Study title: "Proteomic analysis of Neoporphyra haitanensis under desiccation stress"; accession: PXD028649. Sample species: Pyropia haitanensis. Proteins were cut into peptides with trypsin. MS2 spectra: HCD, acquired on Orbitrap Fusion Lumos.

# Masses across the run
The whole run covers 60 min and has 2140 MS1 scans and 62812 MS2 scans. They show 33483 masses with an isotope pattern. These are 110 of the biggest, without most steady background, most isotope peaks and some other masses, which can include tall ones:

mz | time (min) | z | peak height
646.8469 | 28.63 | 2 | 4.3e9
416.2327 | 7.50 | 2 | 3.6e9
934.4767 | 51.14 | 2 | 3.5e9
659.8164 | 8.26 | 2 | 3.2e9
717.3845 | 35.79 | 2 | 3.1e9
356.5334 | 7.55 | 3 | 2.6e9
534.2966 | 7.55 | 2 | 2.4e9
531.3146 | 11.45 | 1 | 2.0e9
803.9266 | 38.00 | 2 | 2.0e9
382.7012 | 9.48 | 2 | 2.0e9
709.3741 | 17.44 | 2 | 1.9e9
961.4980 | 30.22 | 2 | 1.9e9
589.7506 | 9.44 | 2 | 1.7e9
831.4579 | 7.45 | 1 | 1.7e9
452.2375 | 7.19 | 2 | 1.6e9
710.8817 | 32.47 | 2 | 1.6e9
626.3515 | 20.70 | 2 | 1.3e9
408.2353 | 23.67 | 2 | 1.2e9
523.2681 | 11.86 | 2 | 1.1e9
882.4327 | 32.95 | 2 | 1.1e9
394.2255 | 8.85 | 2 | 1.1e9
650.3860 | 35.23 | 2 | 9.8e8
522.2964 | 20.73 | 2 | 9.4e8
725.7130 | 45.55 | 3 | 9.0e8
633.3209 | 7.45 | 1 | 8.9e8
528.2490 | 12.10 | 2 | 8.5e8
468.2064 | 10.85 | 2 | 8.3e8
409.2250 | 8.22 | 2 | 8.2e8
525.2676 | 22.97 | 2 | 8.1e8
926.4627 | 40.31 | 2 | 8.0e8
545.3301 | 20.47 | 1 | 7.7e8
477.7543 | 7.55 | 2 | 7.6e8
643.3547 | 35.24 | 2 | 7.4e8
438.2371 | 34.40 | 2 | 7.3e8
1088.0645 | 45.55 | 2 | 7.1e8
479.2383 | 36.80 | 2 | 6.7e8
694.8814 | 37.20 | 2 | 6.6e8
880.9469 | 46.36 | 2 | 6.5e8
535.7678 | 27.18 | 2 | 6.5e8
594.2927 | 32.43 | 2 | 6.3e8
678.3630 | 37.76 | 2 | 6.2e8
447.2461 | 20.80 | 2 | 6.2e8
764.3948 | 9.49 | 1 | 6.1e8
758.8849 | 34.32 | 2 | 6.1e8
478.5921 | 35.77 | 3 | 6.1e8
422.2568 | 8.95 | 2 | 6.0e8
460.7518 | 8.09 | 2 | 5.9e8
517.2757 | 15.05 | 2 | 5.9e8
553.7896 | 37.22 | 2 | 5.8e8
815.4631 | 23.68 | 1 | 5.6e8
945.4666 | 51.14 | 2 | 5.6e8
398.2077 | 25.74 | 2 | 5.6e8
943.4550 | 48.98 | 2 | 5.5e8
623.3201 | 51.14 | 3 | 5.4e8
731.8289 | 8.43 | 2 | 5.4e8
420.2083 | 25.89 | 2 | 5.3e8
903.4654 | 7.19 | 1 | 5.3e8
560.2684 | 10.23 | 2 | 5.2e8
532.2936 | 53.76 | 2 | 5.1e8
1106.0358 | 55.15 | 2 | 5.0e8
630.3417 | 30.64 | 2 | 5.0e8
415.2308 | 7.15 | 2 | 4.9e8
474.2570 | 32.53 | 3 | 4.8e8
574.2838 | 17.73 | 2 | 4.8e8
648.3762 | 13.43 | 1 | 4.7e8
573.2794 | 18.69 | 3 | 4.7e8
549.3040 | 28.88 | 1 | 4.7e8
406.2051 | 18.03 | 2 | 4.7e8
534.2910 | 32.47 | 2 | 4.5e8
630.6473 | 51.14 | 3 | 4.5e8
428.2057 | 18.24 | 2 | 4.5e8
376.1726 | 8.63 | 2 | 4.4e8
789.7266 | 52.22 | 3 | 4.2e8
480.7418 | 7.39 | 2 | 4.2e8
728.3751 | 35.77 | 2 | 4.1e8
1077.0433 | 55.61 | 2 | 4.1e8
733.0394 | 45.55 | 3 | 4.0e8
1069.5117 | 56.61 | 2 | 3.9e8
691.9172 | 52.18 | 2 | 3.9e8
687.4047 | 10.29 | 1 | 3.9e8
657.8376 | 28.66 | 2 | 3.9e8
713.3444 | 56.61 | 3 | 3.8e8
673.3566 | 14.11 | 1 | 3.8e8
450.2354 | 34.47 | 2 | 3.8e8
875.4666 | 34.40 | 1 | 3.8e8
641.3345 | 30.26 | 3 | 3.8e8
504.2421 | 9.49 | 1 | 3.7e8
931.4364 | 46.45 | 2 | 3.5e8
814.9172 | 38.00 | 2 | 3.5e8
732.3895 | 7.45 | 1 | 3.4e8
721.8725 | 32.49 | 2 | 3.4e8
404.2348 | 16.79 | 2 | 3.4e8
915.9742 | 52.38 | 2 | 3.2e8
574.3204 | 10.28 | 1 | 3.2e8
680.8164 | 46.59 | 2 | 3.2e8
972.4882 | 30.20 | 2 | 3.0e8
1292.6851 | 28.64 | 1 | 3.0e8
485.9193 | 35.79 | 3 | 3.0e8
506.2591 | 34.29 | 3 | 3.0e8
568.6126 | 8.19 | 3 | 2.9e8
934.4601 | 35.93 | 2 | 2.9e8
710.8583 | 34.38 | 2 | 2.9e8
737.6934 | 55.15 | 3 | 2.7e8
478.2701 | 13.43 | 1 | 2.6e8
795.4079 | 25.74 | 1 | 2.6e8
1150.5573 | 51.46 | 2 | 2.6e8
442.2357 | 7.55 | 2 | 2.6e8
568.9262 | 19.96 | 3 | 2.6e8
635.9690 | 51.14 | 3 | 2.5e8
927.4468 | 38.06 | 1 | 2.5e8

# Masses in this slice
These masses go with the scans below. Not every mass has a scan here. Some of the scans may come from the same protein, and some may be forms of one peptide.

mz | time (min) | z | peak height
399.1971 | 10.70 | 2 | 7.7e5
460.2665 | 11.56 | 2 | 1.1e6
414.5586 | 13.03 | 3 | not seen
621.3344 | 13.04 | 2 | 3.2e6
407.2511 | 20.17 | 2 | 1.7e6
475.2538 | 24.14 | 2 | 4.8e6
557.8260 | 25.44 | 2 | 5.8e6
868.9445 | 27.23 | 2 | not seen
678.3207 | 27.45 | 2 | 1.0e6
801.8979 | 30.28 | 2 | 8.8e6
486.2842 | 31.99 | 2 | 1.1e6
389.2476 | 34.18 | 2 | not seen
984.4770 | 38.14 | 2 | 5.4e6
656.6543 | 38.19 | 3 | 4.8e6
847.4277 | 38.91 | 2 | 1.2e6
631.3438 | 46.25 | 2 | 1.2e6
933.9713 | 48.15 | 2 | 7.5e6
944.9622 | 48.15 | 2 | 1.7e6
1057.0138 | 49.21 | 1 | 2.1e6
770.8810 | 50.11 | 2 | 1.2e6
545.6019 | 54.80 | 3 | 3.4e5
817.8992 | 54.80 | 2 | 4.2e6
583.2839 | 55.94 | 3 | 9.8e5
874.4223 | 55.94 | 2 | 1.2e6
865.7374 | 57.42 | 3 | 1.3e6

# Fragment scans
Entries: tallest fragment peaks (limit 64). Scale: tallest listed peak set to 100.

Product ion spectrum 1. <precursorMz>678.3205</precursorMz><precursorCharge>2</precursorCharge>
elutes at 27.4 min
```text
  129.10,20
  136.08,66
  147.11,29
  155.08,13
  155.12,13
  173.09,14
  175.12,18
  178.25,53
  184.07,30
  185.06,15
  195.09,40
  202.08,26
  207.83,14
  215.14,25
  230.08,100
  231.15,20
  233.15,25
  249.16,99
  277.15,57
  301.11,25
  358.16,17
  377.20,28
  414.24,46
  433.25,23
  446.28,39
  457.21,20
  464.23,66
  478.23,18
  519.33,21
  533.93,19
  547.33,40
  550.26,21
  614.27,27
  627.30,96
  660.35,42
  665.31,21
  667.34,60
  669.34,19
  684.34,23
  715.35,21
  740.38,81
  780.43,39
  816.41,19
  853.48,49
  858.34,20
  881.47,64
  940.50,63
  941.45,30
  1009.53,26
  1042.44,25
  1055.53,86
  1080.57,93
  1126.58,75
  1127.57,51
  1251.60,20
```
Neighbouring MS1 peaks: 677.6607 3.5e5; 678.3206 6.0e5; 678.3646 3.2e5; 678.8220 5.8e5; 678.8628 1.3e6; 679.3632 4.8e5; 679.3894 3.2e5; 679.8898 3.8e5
First choice: NDADSLLYSTEK (99%)
Interpreted peaks: 129.10 is y1-18, 136.08 is immonium Y, 147.11 is y1, 202.08 is a2, 230.08 is b2, 301.11 is b3, 377.20 is y3, 464.23 is y4, 627.30 is y5, 740.38 is y6, 853.48 is y7, 940.50 is y8, 1055.53 is y9, 1126.58 is y10
Probably mixed in: YLAQTITQQYK/2 at m/z 678.86, with 277.15 is b2, 667.34 is y5, 780.43 is y6, 881.47 is y7, 1009.53 is y8, 1080.57 is y9

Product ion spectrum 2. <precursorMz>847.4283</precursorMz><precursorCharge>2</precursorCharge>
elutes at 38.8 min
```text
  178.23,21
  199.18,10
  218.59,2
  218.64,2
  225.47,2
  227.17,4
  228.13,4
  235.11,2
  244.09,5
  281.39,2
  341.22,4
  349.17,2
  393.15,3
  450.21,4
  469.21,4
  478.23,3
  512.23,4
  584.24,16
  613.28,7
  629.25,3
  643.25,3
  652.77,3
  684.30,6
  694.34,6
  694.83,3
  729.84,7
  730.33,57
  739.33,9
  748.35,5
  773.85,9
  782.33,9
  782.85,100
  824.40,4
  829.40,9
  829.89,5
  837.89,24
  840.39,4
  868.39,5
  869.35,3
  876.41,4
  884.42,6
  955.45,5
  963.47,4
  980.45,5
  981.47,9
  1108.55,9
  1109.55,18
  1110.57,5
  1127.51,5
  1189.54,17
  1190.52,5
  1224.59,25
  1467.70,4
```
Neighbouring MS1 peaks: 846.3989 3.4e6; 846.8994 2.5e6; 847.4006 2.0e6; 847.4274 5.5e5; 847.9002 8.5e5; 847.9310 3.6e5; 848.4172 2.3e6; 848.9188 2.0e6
First choice: IINEPTAASLAYGMDK (99%)
Interpreted peaks: 199.18 is a2, 227.17 is b2, 341.22 is b3, 450.21 is y4, 478.23 is y9^2, 613.28 is y5, 684.30 is y6, 884.42 is y8, 955.45 is y9, 1109.55 is y11-18, 1224.59 is y12, 1467.70 is y14

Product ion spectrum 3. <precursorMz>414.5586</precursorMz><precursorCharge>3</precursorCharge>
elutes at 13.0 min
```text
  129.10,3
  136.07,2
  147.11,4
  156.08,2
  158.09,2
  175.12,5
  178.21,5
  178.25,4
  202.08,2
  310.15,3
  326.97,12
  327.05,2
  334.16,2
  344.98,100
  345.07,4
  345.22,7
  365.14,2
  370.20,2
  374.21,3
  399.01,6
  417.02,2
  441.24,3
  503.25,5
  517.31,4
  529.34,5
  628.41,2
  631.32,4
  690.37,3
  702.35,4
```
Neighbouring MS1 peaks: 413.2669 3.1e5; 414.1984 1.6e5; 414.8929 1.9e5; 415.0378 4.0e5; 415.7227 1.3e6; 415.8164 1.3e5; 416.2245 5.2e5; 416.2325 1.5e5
First choice: QAAGIVAQEAQR (90%)
Interpreted peaks: 158.09 is y1-17, 175.12 is y1, 310.15 is b4-18, 374.21 is y3, 441.24 is b5, 503.25 is y4, 631.32 is y5, 702.35 is y6

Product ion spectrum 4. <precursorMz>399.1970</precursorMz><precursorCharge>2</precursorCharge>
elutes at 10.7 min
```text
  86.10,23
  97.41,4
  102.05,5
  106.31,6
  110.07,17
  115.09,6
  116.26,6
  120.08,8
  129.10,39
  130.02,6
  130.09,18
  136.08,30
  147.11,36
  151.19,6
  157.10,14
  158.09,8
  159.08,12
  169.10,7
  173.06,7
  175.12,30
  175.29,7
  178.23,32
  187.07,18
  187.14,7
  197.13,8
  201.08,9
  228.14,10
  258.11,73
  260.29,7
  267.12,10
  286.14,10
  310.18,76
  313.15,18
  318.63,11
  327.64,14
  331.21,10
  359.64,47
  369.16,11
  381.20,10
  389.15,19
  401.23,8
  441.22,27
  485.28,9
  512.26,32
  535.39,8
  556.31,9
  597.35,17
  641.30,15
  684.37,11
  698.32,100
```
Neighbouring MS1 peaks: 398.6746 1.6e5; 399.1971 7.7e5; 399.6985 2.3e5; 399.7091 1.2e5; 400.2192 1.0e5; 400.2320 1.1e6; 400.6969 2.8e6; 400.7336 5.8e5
First choice: VGEAMYK (99%)
Interpreted peaks: 102.05 is immonium E, 129.10 is a2, 130.09 is y1-17, 136.08 is immonium Y, 147.11 is y1, 157.10 is b2, 159.08 is int. GE-28, 187.07 is int. GE, 258.11 is int. GEA, 286.14 is b3, 310.18 is y2, 389.15 is int. GEAM, 441.22 is y3, 512.26 is y4, 641.30 is y5, 698.32 is y6

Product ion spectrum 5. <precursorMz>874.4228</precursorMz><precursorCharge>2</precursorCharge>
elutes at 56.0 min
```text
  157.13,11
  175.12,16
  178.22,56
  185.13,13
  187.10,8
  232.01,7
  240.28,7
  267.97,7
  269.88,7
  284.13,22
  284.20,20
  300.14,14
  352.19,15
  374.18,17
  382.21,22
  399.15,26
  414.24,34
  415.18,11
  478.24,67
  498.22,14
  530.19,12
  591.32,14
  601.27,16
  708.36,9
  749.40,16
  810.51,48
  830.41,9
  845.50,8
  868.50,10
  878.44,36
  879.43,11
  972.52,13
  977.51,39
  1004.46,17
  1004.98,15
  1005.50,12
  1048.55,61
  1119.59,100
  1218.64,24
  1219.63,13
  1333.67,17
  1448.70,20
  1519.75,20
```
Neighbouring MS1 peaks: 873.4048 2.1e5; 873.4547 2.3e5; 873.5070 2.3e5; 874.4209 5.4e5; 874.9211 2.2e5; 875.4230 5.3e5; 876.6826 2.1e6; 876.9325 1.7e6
First choice: MPADDVAAVESAMTALR (99%)
Interpreted peaks: 157.13 is int. AL-28, 175.12 is y1, 185.13 is int. AL, 284.13 is int. PAD, 300.14 is b3, 399.15 is int. PADD, 498.22 is int. PADDV, 530.19 is b5, 591.32 is y5, 749.40 is y7, 878.44 is y8, 977.51 is y9, 1048.55 is y10, 1119.59 is y11, 1218.64 is y12, 1333.67 is y13, 1448.70 is y14, 1519.75 is y15

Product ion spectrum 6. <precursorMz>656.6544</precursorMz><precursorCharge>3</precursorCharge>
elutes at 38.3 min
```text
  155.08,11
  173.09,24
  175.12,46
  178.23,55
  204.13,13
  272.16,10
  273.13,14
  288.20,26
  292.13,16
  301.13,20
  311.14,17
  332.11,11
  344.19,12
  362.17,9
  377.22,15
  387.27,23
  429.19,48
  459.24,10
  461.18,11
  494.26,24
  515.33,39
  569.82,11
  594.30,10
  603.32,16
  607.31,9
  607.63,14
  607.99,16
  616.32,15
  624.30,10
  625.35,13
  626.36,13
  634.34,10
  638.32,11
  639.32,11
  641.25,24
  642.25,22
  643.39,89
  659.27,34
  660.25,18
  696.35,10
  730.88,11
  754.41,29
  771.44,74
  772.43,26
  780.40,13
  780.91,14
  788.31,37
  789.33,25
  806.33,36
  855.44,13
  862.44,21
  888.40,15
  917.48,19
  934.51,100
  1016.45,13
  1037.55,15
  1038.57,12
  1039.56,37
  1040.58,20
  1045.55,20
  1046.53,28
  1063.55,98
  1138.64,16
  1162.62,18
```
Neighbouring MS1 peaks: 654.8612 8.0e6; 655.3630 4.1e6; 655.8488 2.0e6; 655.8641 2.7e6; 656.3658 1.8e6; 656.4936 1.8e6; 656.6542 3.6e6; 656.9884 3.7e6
First choice: QAQSEDFVEYQQQVLR (99%)
Interpreted peaks: 175.12 is y1, 288.20 is y2, 311.14 is b3-17, 332.11 is int. SED, 362.17 is int. DFV, 387.27 is y3, 459.24 is y7-17^2, 515.33 is y4, 626.36 is y5-17, 641.25 is b6-18, 642.25 is b6-17, 643.39 is y5, 659.27 is b6, 754.41 is y6-17, 771.44 is y6, 788.31 is b7-18, 806.33 is b7, 917.48 is y7-17, 934.51 is y7, 1045.55 is y8-18, 1046.53 is y8-17, 1063.55 is y8, 1162.62 is y9

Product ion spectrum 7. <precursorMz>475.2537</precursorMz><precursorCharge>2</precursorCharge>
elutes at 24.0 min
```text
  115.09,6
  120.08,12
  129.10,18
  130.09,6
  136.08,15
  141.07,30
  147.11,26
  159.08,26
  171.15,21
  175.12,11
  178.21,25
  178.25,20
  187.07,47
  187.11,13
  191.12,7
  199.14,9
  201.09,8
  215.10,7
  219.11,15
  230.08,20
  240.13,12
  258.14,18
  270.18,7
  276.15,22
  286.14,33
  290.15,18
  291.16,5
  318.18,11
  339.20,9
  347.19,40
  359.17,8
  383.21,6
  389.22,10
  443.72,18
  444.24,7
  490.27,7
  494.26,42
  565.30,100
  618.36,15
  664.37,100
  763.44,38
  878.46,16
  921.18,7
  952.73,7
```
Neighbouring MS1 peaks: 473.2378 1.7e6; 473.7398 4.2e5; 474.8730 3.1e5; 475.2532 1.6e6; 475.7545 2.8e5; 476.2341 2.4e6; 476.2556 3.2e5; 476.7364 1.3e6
First choice: ADVVAFAEK (99%)
Interpreted peaks: 120.08 is immonium F, 129.10 is y1-18, 130.09 is y1-17, 147.11 is y1, 159.08 is a2, 171.15 is int. VV-28, 187.07 is b2, 187.11 is int. DV-28, 191.12 is int. AF-28, 199.14 is int. VV, 201.09 is int. AE, 215.10 is int. DV, 219.11 is int. AF, 258.14 is a3, 270.18 is int. VVA, 276.15 is y2, 286.14 is b3, 290.15 is int. AFA, 318.18 is int. VAF, 347.19 is y3, 494.26 is y4, 565.30 is y5, 664.37 is y6, 763.44 is y7, 878.46 is y8

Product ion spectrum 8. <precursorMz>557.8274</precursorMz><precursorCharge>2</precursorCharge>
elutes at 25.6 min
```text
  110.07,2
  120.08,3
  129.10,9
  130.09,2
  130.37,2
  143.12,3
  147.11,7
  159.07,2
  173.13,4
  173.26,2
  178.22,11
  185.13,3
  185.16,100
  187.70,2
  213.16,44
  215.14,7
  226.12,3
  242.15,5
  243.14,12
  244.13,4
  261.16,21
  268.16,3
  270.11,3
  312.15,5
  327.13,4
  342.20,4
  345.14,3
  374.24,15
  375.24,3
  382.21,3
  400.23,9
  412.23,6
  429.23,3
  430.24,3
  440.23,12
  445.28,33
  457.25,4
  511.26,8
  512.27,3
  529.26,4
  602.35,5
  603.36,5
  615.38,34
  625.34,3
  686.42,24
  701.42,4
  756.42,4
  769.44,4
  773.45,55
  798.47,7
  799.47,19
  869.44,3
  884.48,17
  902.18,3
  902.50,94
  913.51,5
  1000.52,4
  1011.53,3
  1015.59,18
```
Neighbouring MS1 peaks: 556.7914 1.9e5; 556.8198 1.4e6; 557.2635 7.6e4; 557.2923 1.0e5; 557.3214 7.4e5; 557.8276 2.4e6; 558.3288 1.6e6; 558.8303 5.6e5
First choice: VLESAGIALNK (99%)
Interpreted peaks: 129.10 is y1-18, 130.09 is y1-17, 147.11 is y1, 185.16 is a2, 213.16 is b2, 242.15 is int. AGI, 243.14 is int. LE, 244.13 is y2-17, 261.16 is y2, 342.20 is b3, 345.14 is int. ESAG, 374.24 is y3, 445.28 is y4, 615.38 is y6, 686.42 is y7, 773.45 is y8, 884.48 is y9-18, 902.50 is y9, 1015.59 is y10

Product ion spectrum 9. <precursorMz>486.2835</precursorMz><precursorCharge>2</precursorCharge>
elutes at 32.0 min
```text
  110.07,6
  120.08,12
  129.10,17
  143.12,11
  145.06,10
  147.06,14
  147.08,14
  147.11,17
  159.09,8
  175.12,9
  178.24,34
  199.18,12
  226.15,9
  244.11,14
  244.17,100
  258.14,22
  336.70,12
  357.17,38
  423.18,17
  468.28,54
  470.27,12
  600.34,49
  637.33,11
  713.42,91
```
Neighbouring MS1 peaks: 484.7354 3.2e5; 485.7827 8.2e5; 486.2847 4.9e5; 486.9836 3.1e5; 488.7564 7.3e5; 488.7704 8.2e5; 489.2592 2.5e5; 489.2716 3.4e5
First choice: SGIIDQLPK picked at isotope +1 (99%)
Interpreted peaks: 129.10 is y1-18, 145.06 is b2, 147.11 is y1, 226.15 is y2-18, 244.17 is y2, 258.14 is b3, 357.17 is int. IDQ, 468.28 is y4-17, 600.34 is y5, 713.42 is y6

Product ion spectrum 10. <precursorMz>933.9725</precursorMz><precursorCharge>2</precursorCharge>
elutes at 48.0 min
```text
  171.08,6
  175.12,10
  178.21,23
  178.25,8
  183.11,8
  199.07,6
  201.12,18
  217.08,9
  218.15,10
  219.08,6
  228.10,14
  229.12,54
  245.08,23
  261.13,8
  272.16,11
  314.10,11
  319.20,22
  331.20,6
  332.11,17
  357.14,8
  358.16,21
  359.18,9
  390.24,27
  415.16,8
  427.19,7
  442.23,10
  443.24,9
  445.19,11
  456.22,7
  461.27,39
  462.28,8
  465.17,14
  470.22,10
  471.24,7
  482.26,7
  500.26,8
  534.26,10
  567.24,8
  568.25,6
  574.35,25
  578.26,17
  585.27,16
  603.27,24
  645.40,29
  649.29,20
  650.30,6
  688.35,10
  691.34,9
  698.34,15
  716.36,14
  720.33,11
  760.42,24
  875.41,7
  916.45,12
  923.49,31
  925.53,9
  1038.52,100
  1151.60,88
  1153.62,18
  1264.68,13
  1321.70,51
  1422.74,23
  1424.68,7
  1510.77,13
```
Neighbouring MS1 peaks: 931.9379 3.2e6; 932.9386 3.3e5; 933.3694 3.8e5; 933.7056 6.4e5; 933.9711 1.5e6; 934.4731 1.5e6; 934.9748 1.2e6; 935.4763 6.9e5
First choice: LDESTGLIDYDALAATAK (99%)
Interpreted peaks: 199.07 is int. ES-18, 201.12 is a2, 217.08 is int. ES, 218.15 is y2, 229.12 is b2, 245.08 is int. DE, 272.16 is int. TGL, 319.20 is y3, 332.11 is int. DES, 358.16 is b3, 390.24 is y4, 445.19 is b4, 461.27 is y5, 574.35 is y6, 603.27 is b6, 645.40 is y7, 688.35 is a7, 698.34 is b7-18, 716.36 is b7, 760.42 is y8, 923.49 is y9, 1038.52 is y10, 1151.60 is y11, 1264.68 is y12, 1321.70 is y13, 1422.74 is y14

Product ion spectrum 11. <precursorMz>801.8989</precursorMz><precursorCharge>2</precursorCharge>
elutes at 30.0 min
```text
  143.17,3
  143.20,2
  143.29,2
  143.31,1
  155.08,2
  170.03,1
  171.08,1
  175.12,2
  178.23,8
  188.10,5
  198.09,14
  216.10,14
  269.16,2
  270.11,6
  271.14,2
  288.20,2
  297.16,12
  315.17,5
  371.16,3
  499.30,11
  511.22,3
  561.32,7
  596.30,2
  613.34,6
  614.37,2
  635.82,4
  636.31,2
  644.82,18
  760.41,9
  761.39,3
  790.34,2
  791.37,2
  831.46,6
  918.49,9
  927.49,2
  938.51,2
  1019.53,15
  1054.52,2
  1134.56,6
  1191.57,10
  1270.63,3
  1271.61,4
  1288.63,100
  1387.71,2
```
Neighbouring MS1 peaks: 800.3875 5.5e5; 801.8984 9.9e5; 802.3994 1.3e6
First choice: NTVPGDTSAFNPGGIR (99%)
Interpreted peaks: 155.08 is int. PG, 175.12 is y1, 188.10 is a2, 198.09 is b2-18, 216.10 is b2, 270.11 is int. PGD, 288.20 is y2, 297.16 is b3-18, 315.17 is b3, 499.30 is y5, 596.30 is y12^2, 613.34 is y6, 635.82 is y13-18^2, 636.31 is y13-17^2, 644.82 is y13^2, 760.41 is y7, 831.46 is y8, 918.49 is y9, 1019.53 is y10, 1134.56 is y11, 1191.57 is y12, 1270.63 is y13-18, 1271.61 is y13-17, 1288.63 is y13, 1387.71 is y14

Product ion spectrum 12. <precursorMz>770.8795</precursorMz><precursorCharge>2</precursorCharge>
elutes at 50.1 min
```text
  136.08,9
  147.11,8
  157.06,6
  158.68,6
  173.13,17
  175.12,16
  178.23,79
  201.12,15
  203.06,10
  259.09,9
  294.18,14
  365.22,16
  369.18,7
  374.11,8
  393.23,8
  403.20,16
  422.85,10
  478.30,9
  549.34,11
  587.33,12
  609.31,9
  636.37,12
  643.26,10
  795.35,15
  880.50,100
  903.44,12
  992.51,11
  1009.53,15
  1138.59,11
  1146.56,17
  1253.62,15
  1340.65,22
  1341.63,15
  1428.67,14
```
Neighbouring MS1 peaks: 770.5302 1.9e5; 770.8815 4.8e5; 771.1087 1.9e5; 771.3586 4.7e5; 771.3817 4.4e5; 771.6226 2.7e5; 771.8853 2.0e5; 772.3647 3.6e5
First choice: LSSDEEPFSALAFK (99%)
Interpreted peaks: 147.11 is y1, 173.13 is a2, 201.12 is b2, 259.09 is int. EE, 294.18 is y2, 365.22 is y3, 403.20 is int. PFSA, 478.30 is y4, 549.34 is y5, 636.37 is y6, 643.26 is b6-18, 880.50 is y8, 992.51 is y9-17, 1009.53 is y9, 1138.59 is y10, 1253.62 is y11, 1340.65 is y12

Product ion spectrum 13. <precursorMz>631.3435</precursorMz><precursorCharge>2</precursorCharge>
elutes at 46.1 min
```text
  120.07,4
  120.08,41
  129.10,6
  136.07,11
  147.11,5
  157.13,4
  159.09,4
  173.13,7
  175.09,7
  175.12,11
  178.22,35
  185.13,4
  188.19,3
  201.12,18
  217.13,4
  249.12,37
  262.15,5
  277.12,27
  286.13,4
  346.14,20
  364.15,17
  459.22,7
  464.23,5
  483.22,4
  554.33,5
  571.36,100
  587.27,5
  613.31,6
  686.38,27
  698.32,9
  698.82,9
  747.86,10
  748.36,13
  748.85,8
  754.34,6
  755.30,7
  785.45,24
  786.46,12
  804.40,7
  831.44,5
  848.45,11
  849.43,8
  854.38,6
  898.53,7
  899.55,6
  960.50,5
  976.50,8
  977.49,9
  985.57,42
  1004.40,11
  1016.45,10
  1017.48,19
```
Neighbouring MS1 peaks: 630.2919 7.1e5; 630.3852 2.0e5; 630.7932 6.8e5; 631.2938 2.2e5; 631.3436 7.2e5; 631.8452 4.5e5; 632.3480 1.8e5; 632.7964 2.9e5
First choice: FESLVDPLVSR (99%)
Interpreted peaks: 120.08 is immonium F, 173.13 is int. SL-28, 175.12 is y1, 201.12 is int. SL, 249.12 is a2, 262.15 is y2, 277.12 is b2, 346.14 is b3-18, 364.15 is b3, 459.22 is b4-18, 554.33 is y5-17, 571.36 is y5, 686.38 is y6, 785.45 is y7, 898.53 is y8, 985.57 is y9

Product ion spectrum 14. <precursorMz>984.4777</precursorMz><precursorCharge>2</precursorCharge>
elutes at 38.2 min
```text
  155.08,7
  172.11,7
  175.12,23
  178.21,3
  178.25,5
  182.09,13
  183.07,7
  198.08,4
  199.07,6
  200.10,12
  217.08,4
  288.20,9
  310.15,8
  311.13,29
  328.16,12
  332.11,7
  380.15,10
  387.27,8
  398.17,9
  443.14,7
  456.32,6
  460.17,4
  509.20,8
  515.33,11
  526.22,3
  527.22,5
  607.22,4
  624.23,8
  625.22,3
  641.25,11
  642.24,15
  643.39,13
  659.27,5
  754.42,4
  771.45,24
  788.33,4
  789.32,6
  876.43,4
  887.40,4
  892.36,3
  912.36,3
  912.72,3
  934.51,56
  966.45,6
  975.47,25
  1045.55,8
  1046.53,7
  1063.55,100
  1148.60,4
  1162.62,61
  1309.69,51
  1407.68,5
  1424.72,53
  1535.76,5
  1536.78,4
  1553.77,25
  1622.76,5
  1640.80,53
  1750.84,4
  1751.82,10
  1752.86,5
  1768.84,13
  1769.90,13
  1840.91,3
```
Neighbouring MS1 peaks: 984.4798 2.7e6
The same neutral mass as scan 6, at another charge and at about the same time. Recurring here: scan 6's y2, y3, y4, y5, y6, y7, y8 and y9.
First choice: QAQSEDFVEYQQQVLR (99%)
Interpreted peaks: 172.11 is a2, 175.12 is y1, 182.09 is b2-18, 183.07 is b2-17, 200.10 is b2, 217.08 is int. SE, 288.20 is y2, 310.15 is b3-18, 311.13 is b3-17, 328.16 is b3, 332.11 is int. SED, 387.27 is y3, 398.17 is b4-17, 460.17 is int. QSED, 515.33 is y4, 526.22 is b5-18, 641.25 is b6-18, 642.24 is b6-17, 643.39 is y5, 659.27 is b6, 754.42 is y6-17, 771.45 is y6, 788.33 is b7-18, 876.43 is y14-17^2, 887.40 is b8-18, 934.51 is y7, 975.47 is parent-18^2, 1045.55 is y8-18, 1046.53 is y8-17, 1063.55 is y8, 1162.62 is y9, 1309.69 is y10, 1407.68 is y11-17, 1424.72 is y11, 1535.76 is y12-18, 1553.77 is y12, 1622.76 is y13-18, 1640.80 is y13, 1750.84 is y14-18, 1751.82 is y14-17, 1768.84 is y14

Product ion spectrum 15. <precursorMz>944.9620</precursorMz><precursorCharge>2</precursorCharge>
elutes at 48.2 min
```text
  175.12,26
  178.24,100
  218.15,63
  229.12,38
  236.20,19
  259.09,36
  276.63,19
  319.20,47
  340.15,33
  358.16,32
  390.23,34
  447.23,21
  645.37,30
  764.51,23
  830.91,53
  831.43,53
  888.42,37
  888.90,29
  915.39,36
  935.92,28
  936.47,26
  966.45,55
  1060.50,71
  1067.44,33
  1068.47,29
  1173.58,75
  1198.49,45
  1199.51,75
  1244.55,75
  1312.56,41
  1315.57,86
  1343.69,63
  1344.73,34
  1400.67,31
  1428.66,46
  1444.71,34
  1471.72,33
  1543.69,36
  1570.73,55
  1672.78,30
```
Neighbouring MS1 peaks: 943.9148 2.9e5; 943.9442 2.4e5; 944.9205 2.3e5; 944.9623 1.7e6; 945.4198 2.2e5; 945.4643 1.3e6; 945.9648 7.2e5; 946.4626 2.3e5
Relative to scan 10, the neutral mass is about 21.98 Da heavier. The peaks in common include scan 10's b2, b3, y2, y3 and y4. Shifted by that mass: that scan's y10 to 1060.50, y11 to 1173.58, y13 to 1343.69, y14 to 1444.71.
First choice: LDESTGLIDYDALAATAK + a sodium ion in place of a proton (+21.982 Da) (site open) (90%)
Interpreted peaks: 218.15 is y2, 229.12 is b2, 319.20 is y3, 340.15 is b3-18, 358.16 is b3, 390.23 is y4, 830.91 is y16^2, 888.42 is y17^2, 936.47 is parent-17^2, 966.45 is b9, 1060.50 is y10, 1173.58 is y11, 1244.55 is b11, 1315.57 is b12, 1343.69 is y13, 1428.66 is b13, 1444.71 is y14, 1570.73 is b15

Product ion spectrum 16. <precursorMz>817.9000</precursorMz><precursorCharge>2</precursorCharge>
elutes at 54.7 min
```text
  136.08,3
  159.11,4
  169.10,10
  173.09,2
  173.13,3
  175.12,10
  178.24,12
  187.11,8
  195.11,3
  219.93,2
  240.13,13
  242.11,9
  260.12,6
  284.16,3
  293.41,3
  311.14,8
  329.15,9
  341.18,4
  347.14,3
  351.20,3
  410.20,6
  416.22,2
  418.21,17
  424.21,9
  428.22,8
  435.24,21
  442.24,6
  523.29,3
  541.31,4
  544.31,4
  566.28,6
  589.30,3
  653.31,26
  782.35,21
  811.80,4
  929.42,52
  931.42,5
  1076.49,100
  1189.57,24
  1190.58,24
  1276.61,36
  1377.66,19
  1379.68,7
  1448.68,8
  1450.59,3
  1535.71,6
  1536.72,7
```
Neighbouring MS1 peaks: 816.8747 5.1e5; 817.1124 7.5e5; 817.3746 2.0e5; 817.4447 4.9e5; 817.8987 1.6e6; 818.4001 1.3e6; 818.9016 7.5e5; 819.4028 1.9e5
First choice: VSATSIFFESMPYR (99%)
Interpreted peaks: 136.08 is immonium Y, 159.11 is a2, 169.10 is b2-18, 173.09 is int. AT, 175.12 is y1, 187.11 is b2, 240.13 is b3-18, 341.18 is b4-18, 418.21 is y3-17, 428.22 is b5-18, 435.24 is y3, 541.31 is b6-18, 566.28 is y4, 653.31 is y5, 782.35 is y6, 929.42 is y7, 1076.49 is y8, 1189.57 is y9, 1190.58 is y9 M+1, 1276.61 is y10, 1377.66 is y11, 1448.68 is y12, 1535.71 is y13, 1536.72 is y13 M+1

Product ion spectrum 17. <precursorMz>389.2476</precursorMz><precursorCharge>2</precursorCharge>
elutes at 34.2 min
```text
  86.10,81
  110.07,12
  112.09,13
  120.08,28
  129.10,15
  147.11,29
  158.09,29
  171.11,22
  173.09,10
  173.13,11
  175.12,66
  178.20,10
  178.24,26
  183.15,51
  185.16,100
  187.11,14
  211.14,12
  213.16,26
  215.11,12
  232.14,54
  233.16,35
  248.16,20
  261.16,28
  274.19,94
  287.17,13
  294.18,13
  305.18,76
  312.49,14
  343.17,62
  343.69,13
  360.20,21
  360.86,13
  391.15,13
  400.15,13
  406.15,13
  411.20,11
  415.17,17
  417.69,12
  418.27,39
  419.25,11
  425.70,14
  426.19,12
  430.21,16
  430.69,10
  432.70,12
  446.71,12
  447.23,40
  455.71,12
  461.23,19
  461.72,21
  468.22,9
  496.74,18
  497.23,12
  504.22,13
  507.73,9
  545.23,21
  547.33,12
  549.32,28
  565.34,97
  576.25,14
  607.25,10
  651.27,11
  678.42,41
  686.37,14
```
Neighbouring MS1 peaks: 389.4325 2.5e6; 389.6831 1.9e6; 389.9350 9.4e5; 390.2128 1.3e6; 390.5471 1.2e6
First choice: VLFLGTK (99%)
Interpreted peaks: 86.10 is immonium L/I, 120.08 is immonium F, 129.10 is y1-18, 147.11 is y1, 185.16 is a2, 213.16 is b2, 248.16 is y2, 287.17 is y3-18, 305.18 is y3, 418.27 is y4, 547.33 is y5-18, 565.34 is y5, 678.42 is y6

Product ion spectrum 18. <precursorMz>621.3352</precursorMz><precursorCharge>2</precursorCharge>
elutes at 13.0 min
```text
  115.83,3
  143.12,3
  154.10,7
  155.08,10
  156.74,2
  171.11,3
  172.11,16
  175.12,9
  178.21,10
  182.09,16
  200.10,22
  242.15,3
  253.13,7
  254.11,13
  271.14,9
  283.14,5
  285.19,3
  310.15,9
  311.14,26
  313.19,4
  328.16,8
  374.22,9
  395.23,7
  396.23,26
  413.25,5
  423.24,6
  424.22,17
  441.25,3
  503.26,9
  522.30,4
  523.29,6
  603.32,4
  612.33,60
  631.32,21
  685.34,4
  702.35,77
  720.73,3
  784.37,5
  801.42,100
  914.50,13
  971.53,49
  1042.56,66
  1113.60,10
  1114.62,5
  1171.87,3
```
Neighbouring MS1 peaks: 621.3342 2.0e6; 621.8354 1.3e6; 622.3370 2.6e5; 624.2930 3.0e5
The same neutral mass as scan 3, in a different charge state and at about the same time. Shared peaks include scan 3's b5, y1, y3, y4, y5 and y6.
First choice: QAAGIVAQEAQR (99%)
Interpreted peaks: 143.12 is int. GI-28, 171.11 is int. GI, 172.11 is a2, 175.12 is y1, 182.09 is b2-18, 200.10 is b2, 253.13 is b3-18, 254.11 is b3-17, 271.14 is b3, 310.15 is b4-18, 311.14 is b4-17, 313.19 is int. AAGI, 328.16 is b4, 374.22 is y3, 423.24 is b5-18, 424.22 is b5-17, 441.25 is b5, 503.26 is y4, 522.30 is b6-18, 523.29 is b6-17, 612.33 is parent-18^2, 631.32 is y5, 685.34 is y6-17, 702.35 is y6, 801.42 is y7, 914.50 is y8, 971.53 is y9, 1042.56 is y10, 1113.60 is y11

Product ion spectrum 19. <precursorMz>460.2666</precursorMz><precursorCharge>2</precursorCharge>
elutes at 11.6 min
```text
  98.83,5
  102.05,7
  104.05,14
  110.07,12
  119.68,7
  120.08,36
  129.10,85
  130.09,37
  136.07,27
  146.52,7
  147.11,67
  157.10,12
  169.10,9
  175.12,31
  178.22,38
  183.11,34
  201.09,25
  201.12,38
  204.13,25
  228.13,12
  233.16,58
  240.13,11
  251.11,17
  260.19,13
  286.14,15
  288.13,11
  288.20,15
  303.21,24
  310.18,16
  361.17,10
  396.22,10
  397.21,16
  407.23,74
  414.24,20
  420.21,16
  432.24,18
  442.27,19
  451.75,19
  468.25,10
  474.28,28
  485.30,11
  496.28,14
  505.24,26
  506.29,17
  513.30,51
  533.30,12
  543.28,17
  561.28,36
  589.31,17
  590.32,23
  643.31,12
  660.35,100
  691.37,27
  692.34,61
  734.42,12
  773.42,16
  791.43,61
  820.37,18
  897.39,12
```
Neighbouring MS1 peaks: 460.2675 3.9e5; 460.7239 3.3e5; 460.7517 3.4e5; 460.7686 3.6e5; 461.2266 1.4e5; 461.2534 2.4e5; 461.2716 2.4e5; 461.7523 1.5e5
First choice: KGVEVPYK (99%)
Interpreted peaks: 102.05 is immonium E, 129.10 is y1-18, 130.09 is y1-17, 136.07 is immonium Y, 147.11 is y1, 169.10 is b2-17, 286.14 is int. GVE, 310.18 is y2, 396.22 is y7^2, 397.21 is b4-17, 407.23 is y3, 414.24 is b4, 451.75 is parent-17^2, 496.28 is b5-17, 506.29 is y4, 513.30 is b5, 734.42 is y6, 773.42 is b7, 791.43 is y7

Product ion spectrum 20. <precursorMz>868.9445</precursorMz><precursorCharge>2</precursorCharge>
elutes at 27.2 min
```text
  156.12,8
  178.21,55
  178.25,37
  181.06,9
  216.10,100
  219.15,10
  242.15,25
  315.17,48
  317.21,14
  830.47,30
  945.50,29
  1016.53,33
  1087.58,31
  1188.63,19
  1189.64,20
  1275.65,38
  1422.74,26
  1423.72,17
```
First choice: SQVFSTAADGQTQVGIK (99%)
Interpreted peaks: 216.10 is b2, 315.17 is b3, 317.21 is y3, 830.47 is y8, 945.50 is y9, 1016.53 is y10, 1087.58 is y11, 1188.63 is y12, 1189.64 is y12 M+1, 1275.65 is y13, 1422.74 is y14

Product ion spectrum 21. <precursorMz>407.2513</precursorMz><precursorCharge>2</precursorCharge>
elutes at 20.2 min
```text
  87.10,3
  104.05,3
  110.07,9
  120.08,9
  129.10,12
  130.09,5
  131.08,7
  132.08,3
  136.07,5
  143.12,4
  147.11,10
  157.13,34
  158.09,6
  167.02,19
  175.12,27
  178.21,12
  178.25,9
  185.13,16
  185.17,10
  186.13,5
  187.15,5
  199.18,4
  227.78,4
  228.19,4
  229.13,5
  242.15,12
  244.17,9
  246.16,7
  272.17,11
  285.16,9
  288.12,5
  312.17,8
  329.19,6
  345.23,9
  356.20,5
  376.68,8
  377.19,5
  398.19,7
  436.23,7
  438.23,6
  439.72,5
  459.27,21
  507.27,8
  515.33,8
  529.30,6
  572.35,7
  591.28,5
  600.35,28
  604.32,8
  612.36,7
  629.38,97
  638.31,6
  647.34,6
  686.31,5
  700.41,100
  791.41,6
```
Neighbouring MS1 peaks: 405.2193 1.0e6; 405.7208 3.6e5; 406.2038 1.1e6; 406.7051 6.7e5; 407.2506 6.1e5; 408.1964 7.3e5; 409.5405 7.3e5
First choice: IAGLNVAR (99%)
Interpreted peaks: 157.13 is a2, 158.09 is y1-17, 175.12 is y1, 185.13 is b2, 229.13 is y2-17, 242.15 is b3, 246.16 is y2, 285.16 is int. GLN, 345.23 is y3, 459.27 is y4, 572.35 is y5, 612.36 is y6-17, 629.38 is y6, 700.41 is y7

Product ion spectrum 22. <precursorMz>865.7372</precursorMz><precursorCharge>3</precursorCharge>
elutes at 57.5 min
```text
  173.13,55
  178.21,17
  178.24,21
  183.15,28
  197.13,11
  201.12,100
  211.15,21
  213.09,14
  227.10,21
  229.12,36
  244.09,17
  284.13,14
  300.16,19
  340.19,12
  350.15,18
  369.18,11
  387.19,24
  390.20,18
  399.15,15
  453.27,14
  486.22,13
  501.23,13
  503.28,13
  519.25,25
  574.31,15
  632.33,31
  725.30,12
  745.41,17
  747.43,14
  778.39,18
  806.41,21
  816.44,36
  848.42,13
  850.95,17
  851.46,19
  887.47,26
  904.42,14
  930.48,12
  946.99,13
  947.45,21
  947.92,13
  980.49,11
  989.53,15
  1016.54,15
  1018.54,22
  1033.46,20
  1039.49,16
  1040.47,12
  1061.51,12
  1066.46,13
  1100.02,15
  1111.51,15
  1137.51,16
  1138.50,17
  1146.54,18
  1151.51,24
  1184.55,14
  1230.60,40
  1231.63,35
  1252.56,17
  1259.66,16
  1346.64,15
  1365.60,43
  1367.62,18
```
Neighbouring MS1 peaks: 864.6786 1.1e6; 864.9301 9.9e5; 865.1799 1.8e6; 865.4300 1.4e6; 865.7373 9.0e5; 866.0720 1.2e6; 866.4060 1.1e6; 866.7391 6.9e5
First choice: DIASMNAPLSEVDPDMAAIIENEK with a sodium ion in place of a proton (+21.982 Da) (unlocalised) (90%)
Interpreted peaks: 201.12 is a2, 229.12 is b2, 300.16 is b3, 369.18 is b4-18, 387.19 is b4, 390.20 is y3, 486.22 is int. IENE, 501.23 is y4-18, 519.25 is y4, 632.33 is y5, 745.41 is y6, 816.44 is y7, 887.47 is y8, 1018.54 is y9, 1039.49 is y19^2, 1111.51 is b11-18, 1230.60 is y11, 1365.60 is b13, 1367.62 is y12

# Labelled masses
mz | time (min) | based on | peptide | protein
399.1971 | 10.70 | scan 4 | VGEAMYK | HSP70-4
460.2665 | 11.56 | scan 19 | KGVEVPYK | glycine hydroxymethyltransferase (A0A344TAZ9)
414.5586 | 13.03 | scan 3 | QAAGIVAQEAQR | rps2
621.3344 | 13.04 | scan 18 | QAAGIVAQEAQR | rps2
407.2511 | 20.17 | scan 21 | IAGLNVAR | HSP70-4
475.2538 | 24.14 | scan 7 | ADVVAFAEK | glycine hydroxymethyltransferase (A0A344TAZ9)
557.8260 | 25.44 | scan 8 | VLESAGIALNK | glycine hydroxymethyltransferase (A0A344TAZ9)
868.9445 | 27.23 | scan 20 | SQVFSTAADGQTQVGIK | HSP70-4
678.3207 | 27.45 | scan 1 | NDADSLLYSTEK | HSP70-4
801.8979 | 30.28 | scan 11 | NTVPGDTSAFNPGGIR | glycine hydroxymethyltransferase (A0A344TAZ9)
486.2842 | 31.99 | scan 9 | SGIIDQLPK picked at isotope +1 | rps2
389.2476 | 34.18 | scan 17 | VLFLGTK | rps2
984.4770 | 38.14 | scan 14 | QAQSEDFVEYQQQVLR | glycine hydroxymethyltransferase (A0A344TAZ9)
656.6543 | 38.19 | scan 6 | QAQSEDFVEYQQQVLR | glycine hydroxymethyltransferase (A0A344TAZ9)
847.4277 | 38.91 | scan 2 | IINEPTAASLAYGMDK | HSP70-4
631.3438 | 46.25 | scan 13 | FESLVDPLVSR | HSP70-4
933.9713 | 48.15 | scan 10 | LDESTGLIDYDALAATAK | glycine hydroxymethyltransferase (A0A344TAZ9)
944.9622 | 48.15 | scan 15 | LDESTGLIDYDALAATAK plus a sodium ion in place of a proton (+21.982 Da), site not determined | glycine hydroxymethyltransferase (A0A344TAZ9)
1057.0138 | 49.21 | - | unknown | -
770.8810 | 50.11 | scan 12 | LSSDEEPFSALAFK | Uncharacterized protein (A0ACC3BN31)
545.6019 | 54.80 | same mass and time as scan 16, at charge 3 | VSATSIFFESMPYR | glycine hydroxymethyltransferase (A0A344TAZ9)
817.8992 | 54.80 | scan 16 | VSATSIFFESMPYR | glycine hydroxymethyltransferase (A0A344TAZ9)
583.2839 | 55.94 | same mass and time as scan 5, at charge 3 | MPADDVAAVESAMTALR | HSP70-4
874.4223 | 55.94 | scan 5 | MPADDVAAVESAMTALR | HSP70-4
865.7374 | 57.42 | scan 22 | DIASMNAPLSEVDPDMAAIIENEK plus a sodium ion in place of a proton (+21.982 Da), site not determined | glycine hydroxymethyltransferase (A0A344TAZ9)

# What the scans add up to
- Scans 1, 2, 4, 5, 13, 20 and 21: 7 peptides of Heat shock protein 70-4 (HSP70-4, V9VDF5, Pyropia haitanensis). These scans cover residues 142-165, 282-292, 400-416, 514-525, 534-550 and 577-583 of its 654 residues.
- Scans 3, 9, 17 and 18: 3 peptides of Small ribosomal subunit protein uS2c (rps2, M9PRR0, Pyropia haitanensis). These scans cover residues 67-73, 75-86 and 123-131 of its 242 residues.
- Scans 6, 7, 8, 10, 11, 14, 15, 16, 19 and 22: 8 peptides of glycine hydroxymethyltransferase (A0A344TAZ9, Pyropia haitanensis). These scans cover residues 36-59, 178-209, 297-304, 335-350, 393-419 and 483-491 of its 497 residues.